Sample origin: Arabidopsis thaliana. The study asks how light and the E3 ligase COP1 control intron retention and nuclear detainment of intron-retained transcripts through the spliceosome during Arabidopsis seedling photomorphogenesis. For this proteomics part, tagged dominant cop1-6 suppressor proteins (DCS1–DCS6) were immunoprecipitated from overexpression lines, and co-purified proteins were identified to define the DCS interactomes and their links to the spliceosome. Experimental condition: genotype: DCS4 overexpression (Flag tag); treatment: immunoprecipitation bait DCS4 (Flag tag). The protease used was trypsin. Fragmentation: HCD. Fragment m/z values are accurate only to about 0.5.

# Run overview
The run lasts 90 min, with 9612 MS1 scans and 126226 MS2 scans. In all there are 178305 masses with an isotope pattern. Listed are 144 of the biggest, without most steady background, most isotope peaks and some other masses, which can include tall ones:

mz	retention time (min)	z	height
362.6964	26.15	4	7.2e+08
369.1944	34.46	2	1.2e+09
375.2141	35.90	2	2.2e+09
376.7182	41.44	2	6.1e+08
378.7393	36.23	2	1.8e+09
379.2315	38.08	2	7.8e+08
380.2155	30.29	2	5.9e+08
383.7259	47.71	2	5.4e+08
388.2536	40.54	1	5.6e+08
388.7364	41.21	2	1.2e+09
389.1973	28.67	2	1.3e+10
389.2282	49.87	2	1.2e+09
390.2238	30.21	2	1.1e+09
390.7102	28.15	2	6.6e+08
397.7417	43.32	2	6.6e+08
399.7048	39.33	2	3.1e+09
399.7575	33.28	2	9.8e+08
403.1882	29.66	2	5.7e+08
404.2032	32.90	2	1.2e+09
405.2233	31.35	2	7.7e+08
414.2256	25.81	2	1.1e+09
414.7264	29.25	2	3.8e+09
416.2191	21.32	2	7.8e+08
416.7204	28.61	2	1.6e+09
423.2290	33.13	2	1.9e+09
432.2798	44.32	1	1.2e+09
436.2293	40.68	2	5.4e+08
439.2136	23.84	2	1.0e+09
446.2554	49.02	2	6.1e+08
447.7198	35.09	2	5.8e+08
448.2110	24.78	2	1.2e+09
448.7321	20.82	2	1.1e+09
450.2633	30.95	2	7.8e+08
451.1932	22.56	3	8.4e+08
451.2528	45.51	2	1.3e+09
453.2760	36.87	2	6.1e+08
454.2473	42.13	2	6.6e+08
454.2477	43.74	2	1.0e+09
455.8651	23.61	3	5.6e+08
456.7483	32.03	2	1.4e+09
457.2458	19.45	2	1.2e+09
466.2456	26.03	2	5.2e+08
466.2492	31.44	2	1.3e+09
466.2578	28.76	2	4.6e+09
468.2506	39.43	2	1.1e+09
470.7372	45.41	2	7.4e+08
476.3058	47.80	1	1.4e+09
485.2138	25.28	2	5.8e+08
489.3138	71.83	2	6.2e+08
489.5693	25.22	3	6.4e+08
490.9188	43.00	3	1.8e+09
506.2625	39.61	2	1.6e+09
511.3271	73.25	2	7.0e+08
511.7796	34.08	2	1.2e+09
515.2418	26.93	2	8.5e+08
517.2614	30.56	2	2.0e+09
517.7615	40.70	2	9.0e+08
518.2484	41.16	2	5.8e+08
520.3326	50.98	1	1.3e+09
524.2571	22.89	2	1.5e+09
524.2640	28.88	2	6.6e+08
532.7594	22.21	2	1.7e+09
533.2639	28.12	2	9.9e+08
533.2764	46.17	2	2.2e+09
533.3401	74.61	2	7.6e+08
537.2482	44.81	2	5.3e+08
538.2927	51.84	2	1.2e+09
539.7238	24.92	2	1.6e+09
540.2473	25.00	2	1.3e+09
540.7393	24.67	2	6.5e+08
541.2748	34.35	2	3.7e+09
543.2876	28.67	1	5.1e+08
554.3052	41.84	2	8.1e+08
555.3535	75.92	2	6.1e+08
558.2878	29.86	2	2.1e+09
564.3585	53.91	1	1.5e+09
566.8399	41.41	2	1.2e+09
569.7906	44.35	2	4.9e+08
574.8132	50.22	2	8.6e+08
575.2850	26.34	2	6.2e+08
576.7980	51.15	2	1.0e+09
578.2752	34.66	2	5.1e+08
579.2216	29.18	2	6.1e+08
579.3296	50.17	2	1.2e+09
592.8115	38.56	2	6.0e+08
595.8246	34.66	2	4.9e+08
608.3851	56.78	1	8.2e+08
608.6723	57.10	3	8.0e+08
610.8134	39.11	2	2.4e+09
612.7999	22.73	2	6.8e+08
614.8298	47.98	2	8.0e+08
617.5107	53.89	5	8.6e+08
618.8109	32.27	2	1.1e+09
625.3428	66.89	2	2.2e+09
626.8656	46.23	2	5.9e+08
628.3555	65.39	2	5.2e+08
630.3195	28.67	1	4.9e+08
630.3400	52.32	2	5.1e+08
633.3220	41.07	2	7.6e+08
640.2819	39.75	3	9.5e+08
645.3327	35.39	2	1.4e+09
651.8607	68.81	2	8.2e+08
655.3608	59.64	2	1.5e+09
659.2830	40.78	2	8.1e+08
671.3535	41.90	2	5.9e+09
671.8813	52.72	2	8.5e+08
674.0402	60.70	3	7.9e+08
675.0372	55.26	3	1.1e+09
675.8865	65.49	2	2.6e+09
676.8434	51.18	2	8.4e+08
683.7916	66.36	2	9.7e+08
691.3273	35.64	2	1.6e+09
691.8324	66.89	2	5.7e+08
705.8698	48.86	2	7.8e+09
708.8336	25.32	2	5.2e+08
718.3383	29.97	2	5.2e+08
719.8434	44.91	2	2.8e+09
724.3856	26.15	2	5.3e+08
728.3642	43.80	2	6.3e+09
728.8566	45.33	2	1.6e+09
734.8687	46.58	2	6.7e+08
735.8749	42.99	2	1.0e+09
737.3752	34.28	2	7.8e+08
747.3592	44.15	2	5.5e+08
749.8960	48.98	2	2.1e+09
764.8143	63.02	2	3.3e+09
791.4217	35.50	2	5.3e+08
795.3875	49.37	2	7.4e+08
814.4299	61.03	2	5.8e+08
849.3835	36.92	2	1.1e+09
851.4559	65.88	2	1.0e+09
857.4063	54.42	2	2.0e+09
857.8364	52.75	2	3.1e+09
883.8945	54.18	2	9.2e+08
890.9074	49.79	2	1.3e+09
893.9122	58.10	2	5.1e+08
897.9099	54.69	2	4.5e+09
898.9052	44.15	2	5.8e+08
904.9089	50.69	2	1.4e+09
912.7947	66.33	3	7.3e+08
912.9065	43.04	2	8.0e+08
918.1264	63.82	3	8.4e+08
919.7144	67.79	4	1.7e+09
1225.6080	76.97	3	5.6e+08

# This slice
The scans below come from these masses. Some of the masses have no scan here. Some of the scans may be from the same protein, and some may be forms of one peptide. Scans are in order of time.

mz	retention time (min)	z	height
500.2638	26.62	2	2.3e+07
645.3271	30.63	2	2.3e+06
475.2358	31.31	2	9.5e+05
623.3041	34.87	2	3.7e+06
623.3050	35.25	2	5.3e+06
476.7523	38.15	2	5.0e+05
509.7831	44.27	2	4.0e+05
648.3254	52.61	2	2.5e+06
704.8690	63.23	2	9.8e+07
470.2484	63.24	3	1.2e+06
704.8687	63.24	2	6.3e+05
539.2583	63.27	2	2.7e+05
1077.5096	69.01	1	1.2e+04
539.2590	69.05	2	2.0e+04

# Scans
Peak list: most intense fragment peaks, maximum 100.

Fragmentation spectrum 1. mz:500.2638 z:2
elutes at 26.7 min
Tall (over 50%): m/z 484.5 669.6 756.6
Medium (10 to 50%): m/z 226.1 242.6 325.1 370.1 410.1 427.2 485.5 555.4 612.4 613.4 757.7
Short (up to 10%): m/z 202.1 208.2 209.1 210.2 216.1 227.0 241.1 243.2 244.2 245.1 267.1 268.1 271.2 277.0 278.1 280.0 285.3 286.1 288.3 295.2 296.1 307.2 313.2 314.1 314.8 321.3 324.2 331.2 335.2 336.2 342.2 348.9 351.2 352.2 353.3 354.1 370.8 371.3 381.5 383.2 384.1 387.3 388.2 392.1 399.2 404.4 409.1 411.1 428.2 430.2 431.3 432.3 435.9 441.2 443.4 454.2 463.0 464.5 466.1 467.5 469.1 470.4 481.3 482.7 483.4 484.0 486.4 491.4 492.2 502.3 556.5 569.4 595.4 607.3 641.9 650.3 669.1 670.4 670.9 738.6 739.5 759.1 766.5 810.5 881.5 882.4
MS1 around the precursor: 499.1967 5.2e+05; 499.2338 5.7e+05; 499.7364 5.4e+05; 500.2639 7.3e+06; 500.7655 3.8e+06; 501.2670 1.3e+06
Identified fragments:
ion	m/z
y2	288.3
y3	387.3
y4	484.5
y5	555.4
y6	612.4
y7	669.6
y8	756.6
b2	244.2
b3	331.2
b4	388.2
b7	613.4
y8-H2O	738.6
b2-H2O	226.1
b3-H2O	313.2
b5-H2O	427.2
a2	216.1
b4-H2O or y8-H2O++	370.1
y4 13C	485.5
y5 13C	556.5
y7 13C	670.4
y8 13C	757.7
Call: ENSGGAPVIR (confidence 99%)
From: Homeobox-leucine zipper protein ANTHOCYANINLESS 2 (ANL2, Q0WV12)

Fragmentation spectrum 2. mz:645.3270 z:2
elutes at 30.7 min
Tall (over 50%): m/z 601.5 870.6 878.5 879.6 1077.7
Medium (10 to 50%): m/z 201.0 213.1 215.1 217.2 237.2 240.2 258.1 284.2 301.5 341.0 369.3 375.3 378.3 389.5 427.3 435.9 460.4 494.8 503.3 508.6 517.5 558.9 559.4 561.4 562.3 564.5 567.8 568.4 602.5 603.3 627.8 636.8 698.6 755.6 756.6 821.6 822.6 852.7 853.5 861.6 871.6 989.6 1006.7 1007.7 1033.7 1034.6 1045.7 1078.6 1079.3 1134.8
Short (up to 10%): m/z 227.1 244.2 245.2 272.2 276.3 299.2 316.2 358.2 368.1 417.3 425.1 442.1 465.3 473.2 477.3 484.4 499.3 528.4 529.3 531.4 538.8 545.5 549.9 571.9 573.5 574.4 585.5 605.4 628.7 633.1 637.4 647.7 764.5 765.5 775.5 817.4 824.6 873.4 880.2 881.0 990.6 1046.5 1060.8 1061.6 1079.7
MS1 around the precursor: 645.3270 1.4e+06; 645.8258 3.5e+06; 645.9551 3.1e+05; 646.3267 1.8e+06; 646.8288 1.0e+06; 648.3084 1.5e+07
Identified fragments:
ion	m/z
y3	375.3
y5	601.5
y6	764.5
y7	821.6
y8	878.5
y9	1006.7
y10	1077.7
b2	213.1
b3	284.2
y8-NH3	861.6
y9-NH3	989.6
y5 13C	602.5
y7 13C	822.6
y8 13C	879.6
y9-NH3 13C	990.6
y9 13C	1007.7
y10 13C	1078.6
Call: IVAQGGYPEAER (confidence 99%)
From: hypothetical protein (AT9943_LOCUS3775, A0A7G2E1W3)

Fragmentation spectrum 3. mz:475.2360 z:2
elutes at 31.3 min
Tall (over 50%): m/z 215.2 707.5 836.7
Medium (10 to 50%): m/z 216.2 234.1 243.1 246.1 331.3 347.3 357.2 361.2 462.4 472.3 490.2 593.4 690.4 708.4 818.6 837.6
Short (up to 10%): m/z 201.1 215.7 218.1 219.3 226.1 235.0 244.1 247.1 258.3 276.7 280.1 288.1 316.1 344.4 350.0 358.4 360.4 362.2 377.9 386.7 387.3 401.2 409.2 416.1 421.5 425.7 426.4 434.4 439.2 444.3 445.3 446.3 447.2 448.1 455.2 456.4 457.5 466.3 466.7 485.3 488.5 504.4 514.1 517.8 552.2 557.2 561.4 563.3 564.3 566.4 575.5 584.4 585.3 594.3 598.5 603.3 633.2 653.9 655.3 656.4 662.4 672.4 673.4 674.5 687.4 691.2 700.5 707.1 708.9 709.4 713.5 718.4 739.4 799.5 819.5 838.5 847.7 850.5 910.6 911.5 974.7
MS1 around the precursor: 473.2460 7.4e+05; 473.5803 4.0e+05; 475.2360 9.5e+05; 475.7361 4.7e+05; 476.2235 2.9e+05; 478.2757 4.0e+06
Identified fragments:
ion	m/z
y2	234.1
y3	347.3
y4	462.4
y5	593.4
y6	707.5
y7	836.7
b2	243.1
b3	357.2
b4	488.5
b5	603.3
y4-H2O	444.3
y6-NH3	690.4
y7-H2O	818.6
b5-H2O	585.3
a2	215.2
b3 13C	358.4
y5 13C	594.3
y6 13C	708.4
y7-H2O 13C	819.5
y7 13C	837.6
Call: LENMDISK (confidence 99%)
From: T21E18.2 protein (T21E18.2, Q9LNE9)

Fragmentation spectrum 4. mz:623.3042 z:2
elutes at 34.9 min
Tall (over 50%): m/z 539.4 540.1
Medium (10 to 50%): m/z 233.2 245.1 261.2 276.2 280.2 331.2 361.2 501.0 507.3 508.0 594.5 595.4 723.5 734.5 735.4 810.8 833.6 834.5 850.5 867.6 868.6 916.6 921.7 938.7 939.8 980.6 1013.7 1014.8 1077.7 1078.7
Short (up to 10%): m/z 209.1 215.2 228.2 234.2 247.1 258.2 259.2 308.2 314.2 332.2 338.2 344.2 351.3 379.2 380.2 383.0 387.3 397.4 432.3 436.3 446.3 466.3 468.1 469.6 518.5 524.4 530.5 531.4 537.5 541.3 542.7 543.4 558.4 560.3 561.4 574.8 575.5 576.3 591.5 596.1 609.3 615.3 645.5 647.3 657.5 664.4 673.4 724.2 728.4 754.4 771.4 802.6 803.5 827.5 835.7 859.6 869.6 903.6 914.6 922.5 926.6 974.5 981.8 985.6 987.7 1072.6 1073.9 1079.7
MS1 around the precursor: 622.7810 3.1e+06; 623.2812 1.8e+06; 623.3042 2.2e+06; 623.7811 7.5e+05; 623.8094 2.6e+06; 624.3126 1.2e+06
Identified fragments:
ion	m/z
y2	276.2
y4	518.5
y6	734.5
y7	833.6
y8	980.6
y9	1077.7
y9++	539.4
b7	728.4
y2-H2O	258.2
y3-H2O	387.3
y6 13C	735.4
y7 13C	834.5
y8 13C	981.8
y9 13C	1078.7
Call: PAPM(ox)VSELEEK (confidence 99%)
From: Putative clathrin assembly protein At5g35200 (At5g35200, Q9LHS0)

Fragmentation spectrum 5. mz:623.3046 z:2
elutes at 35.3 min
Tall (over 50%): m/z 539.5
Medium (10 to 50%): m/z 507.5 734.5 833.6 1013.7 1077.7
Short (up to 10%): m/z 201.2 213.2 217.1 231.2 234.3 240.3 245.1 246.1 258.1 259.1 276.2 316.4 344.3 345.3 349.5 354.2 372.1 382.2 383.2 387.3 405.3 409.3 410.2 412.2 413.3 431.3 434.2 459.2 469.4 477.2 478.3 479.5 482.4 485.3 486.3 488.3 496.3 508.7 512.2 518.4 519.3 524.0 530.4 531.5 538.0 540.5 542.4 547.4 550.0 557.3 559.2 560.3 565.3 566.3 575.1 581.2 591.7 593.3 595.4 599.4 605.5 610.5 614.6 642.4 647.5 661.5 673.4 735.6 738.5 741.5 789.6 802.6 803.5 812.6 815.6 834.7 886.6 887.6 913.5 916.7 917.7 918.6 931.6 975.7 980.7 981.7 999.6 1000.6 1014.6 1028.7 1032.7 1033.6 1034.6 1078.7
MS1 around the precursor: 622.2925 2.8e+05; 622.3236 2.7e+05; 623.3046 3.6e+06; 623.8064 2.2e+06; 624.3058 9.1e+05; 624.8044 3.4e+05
Same precursor as scan 4 and at about the same time. The peaks in common include scan 4's y2, y4, y6, y7, y8, y9 and y9++.
Identified fragments:
ion	m/z
y2	276.2
y3	405.3
y4	518.4
y5	647.5
y6	734.5
y7	833.6
y8	980.7
y9	1077.7
y9++	539.5
b6	599.4
y3-H2O	387.3
y4 13C	519.3
y6 13C	735.6
y7 13C	834.7
y8 13C	981.7
y9 13C	1078.7
Call: PAPM(ox)VSELEEK (confidence 99%)
From: Putative clathrin assembly protein At5g35200 (At5g35200, Q9LHS0)

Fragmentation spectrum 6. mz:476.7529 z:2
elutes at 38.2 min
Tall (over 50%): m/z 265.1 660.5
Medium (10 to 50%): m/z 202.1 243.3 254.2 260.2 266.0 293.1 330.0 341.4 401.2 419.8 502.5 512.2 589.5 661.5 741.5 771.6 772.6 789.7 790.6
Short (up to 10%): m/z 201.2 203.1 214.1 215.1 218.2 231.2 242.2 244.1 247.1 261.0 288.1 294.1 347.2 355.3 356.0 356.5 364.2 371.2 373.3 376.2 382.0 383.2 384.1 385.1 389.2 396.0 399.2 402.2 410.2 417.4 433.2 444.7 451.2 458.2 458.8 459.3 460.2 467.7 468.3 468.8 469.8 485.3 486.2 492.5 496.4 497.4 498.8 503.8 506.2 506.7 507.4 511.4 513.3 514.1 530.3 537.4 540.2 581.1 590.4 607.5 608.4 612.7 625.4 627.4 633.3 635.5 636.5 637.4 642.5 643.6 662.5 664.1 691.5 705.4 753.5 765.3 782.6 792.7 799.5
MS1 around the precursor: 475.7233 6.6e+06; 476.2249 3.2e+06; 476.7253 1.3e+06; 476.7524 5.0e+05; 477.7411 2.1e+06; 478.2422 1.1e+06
Identified fragments:
ion	m/z
y2	260.2
y4	502.5
y5	589.5
y6	660.5
y7	789.7
b2	293.1
b3	364.2
b4	451.2
y2-H2O	242.2
y6-H2O	642.5
a2	265.1
y5 13C	590.4
y6 13C	661.5
y7 13C	790.6
Call: YEASLELK (confidence 99%)
From: D-alanine-D-alanine ligase family (At3g08840, A0A1I9LPE3)

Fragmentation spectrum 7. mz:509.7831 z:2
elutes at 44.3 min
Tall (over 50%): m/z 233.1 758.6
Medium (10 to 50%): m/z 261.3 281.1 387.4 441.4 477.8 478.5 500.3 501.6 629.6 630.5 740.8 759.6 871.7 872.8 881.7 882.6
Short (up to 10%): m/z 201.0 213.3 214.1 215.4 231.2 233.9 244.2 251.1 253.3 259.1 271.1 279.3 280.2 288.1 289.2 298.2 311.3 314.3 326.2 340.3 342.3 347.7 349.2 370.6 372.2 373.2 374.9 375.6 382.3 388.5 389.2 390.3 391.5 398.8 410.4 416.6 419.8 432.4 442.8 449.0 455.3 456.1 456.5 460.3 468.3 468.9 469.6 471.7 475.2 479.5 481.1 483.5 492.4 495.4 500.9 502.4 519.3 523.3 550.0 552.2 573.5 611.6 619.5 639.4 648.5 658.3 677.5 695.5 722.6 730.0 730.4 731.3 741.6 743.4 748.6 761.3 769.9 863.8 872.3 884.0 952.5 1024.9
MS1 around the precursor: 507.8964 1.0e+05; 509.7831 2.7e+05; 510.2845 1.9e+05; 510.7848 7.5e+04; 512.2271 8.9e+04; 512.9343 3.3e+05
Identified fragments:
ion	m/z
y3	387.4
y4	500.3
y5	629.6
y6	758.6
y7	871.7
b2	261.3
b3	390.3
b4	519.3
y4-NH3	483.5
a2	233.1
y3 13C	388.5
y5 13C	630.5
y6 13C	759.6
Call: M(ox)LEEIVIR (confidence 99%)
From: Octanoyltransferase LIP2p, chloroplastic (LIP2P, Q948J9)

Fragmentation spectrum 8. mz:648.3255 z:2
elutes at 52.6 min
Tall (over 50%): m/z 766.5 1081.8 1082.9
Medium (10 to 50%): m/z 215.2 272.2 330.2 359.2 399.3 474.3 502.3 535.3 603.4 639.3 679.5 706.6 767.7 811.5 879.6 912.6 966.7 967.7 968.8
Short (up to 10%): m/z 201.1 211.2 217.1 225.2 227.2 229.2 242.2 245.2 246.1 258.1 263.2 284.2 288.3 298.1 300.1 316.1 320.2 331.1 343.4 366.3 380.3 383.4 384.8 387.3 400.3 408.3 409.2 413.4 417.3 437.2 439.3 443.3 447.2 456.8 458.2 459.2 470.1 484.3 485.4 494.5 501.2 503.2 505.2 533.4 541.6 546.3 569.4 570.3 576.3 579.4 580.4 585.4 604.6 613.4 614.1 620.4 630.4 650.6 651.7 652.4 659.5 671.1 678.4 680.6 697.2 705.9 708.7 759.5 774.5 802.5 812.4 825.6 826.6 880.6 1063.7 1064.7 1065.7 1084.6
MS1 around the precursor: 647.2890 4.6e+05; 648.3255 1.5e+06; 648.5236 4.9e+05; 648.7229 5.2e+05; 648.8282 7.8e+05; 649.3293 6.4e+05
Identified fragments:
ion	m/z
y2	288.3
y3	359.2
y4	474.3
y5	603.4
y6	766.5
y7	879.6
y8	966.7
y9	1081.8
b2	215.2
b3	330.2
b4	417.3
y5-H2O	585.4
b4-H2O	399.3
precursor-H2O++	639.3
y6 13C	767.7
y7 13C	880.6
y8 13C	967.7
y9 13C	1082.9
Call: TLDSLYEDAIR (confidence 99%)
From: Putative clathrin assembly protein At5g35200 (At5g35200, Q9LHS0)

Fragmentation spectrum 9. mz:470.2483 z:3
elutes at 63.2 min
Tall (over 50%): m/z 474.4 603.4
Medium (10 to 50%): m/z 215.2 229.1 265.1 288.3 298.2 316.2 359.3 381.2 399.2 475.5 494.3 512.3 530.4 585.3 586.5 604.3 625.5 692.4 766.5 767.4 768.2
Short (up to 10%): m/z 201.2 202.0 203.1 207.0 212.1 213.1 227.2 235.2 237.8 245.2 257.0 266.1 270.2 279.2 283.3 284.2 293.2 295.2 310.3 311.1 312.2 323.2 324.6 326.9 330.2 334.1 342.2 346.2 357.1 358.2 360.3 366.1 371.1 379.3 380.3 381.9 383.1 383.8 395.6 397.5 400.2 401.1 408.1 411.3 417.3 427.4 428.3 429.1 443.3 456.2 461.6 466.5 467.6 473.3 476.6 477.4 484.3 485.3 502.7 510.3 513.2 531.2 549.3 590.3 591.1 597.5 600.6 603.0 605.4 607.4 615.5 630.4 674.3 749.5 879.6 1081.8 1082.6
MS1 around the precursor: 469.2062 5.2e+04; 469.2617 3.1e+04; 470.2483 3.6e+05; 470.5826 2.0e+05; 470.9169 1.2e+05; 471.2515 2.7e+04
Relative to scan 8, this peptide measures about 113.09 Da heavier. Shared peaks include that scan's y2, y3, y4, y5, y6 and y7. Shifted by that mass: that scan's b3 to 443.3 (b4 here), b4 to 530.4 (b5 here).
Identified fragments:
ion	m/z
y2	288.3
y3	359.3
y4	474.4
y5	603.4
y6	766.5
y6++	383.8
y7	879.6
b2	215.2
b4	443.3
b5	530.4
y3-NH3	342.2
y5-H2O	585.3
b3-H2O	310.3
b5-H2O	512.3
y3 13C	360.3
y4 13C	475.5
b5 13C	531.2
y5-H2O 13C	586.5
y5 13C	604.3
y6 13C	767.4
Call: LTLDSLYEDAIR (confidence 99%)
From: Putative clathrin assembly protein At5g35200 (At5g35200, Q9LHS0)

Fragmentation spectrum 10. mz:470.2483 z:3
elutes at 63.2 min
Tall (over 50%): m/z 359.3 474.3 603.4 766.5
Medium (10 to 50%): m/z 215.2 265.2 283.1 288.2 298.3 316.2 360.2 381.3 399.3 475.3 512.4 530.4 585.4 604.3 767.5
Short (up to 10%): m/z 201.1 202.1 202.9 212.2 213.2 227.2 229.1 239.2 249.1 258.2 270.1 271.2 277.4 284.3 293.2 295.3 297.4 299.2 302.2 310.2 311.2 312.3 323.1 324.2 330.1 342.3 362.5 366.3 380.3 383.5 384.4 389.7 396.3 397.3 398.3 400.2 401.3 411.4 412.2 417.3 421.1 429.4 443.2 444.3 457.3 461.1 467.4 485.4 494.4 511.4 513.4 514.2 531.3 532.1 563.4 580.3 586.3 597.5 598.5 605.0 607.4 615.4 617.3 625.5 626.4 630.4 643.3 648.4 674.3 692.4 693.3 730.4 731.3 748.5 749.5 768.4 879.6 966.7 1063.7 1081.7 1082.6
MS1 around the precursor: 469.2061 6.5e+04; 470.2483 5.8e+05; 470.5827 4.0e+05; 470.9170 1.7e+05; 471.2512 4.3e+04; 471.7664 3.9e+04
The same precursor as scan 9 and at about the same time. The peaks in common include that scan's b2, b5, y2, y3, y4, y5, y6 and y7.
Identified fragments:
ion	m/z
y2	288.2
y3	359.3
y4	474.3
y5	603.4
y6	766.5
y7	879.6
y8	966.7
y11++	648.4
b2	215.2
b5	530.4
y2-NH3	271.2
y3-NH3	342.3
y5-H2O	585.4
b3-H2O	310.2
b5-H2O	512.4
b6-H2O	625.5
y3 13C	360.2
y4 13C	475.3
b5-H2O 13C	513.4
b5 13C	531.3
y5-H2O 13C	586.3
y5 13C	604.3
b6-H2O 13C	626.4
y6 13C	767.5
Call: LTLDSLYEDAIR (confidence 99%)
From: Putative clathrin assembly protein At5g35200 (At5g35200, Q9LHS0)

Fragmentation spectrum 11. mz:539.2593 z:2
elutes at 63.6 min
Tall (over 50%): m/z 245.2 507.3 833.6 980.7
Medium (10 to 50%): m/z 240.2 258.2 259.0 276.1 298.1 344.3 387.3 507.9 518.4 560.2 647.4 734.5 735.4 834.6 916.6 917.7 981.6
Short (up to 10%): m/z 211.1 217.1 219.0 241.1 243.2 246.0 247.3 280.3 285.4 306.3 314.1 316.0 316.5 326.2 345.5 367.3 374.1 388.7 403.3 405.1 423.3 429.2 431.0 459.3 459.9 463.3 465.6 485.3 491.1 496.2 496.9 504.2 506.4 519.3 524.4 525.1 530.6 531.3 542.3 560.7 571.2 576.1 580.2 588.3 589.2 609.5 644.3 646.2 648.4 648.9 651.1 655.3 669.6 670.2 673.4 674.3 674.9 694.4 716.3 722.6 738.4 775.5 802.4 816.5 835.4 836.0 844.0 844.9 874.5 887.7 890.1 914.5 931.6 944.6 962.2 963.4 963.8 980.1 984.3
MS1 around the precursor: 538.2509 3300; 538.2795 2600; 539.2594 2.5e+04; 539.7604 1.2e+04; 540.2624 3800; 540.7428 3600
Against scan 4, this peptide measures about 168.09 Da lighter. Shared peaks include that scan's y2, y4, y6, y7 and y8. Moved by the same mass: that scan's b7 to 560.2 (b5 here).
Identified fragments:
ion	m/z
y2	276.1
y4	518.4
y5	647.4
y6	734.5
y7	833.6
y8	980.7
b2	245.2
b3	344.3
b5	560.2
b6	673.4
b7	802.4
b8	931.6
y2-H2O	258.2
y3-H2O	387.3
b3-H2O	326.2
b5-H2O	542.3
b6-H2O	655.3
a2	217.1
y4 13C	519.3
y5 13C	648.4
y7 13C	834.6
y8 13C	981.6
Call: PM(ox)VSELEEK (confidence 99%)
From: Putative clathrin assembly protein At5g35200 (At5g35200, Q9LHS0)

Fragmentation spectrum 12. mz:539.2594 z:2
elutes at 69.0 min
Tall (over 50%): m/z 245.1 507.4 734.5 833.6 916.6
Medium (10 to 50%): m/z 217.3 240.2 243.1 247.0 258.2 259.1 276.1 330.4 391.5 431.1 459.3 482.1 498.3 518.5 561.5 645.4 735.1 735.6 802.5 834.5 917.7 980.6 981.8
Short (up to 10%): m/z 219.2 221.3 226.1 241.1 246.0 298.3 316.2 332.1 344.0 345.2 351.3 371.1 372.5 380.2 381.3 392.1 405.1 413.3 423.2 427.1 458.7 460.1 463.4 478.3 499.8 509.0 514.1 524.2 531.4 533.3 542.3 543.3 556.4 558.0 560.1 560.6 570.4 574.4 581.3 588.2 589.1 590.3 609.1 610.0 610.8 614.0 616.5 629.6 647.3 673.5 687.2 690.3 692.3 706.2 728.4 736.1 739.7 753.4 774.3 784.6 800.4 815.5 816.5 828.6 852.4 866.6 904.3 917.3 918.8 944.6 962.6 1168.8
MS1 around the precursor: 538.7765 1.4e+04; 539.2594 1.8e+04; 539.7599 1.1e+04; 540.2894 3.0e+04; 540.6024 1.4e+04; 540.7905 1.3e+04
Same precursor as scan 11, but 5 min later. Recurring here: scan 11's b5, b6, b7, y2, y4, y6, y7 and y8.
Identified fragments:
ion	m/z
y2	276.1
y4	518.5
y6	734.5
y7	833.6
y8	980.6
b2	245.1
b3	344.0
b4	431.1
b5	560.1
b6	673.5
b7	802.5
y2-H2O	258.2
y7-H2O	815.5
y7-NH3	816.5
y8-H2O	962.6
b4-H2O	413.3
b5-H2O	542.3
a2	217.3
a3	316.2
a6	645.4
y7 13C	834.5
Call: PM(ox)VSELEEK (confidence 99%)
From: Putative clathrin assembly protein At5g35200 (At5g35200, Q9LHS0)

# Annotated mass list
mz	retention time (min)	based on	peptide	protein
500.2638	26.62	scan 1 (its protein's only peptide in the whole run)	ENSGGAPVIR	ANL2 (rests on one peptide)
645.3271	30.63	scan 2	IVAQGGYPEAER	hypothetical protein (A0A7G2E1W3)
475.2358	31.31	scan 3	LENMDISK	T21E18.2
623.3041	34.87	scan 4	PAPM(ox)VSELEEK	At5g35200
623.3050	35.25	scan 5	PAPM(ox)VSELEEK	At5g35200
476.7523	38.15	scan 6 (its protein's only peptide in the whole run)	YEASLELK	D-alanine-D-alanine ligase family (A0A1I9LPE3) (rests on one peptide)
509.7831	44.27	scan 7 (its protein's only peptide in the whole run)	M(ox)LEEIVIR	LIP2P (rests on one peptide)
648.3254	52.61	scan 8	TLDSLYEDAIR	At5g35200
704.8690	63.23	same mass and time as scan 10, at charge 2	LTLDSLYEDAIR	At5g35200
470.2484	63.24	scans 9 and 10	LTLDSLYEDAIR	At5g35200
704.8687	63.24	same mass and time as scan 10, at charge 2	LTLDSLYEDAIR	At5g35200
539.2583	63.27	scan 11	PM(ox)VSELEEK	At5g35200
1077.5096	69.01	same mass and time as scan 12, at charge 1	PM(ox)VSELEEK	At5g35200
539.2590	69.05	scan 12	PM(ox)VSELEEK	At5g35200

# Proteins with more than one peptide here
- Scans 4, 5, 8, 9, 10, 11 and 12: 4 peptides of Putative clathrin assembly protein At5g35200 (At5g35200, Q9LHS0). These scans cover residues 366-376 and 432-443 of its 544 residues.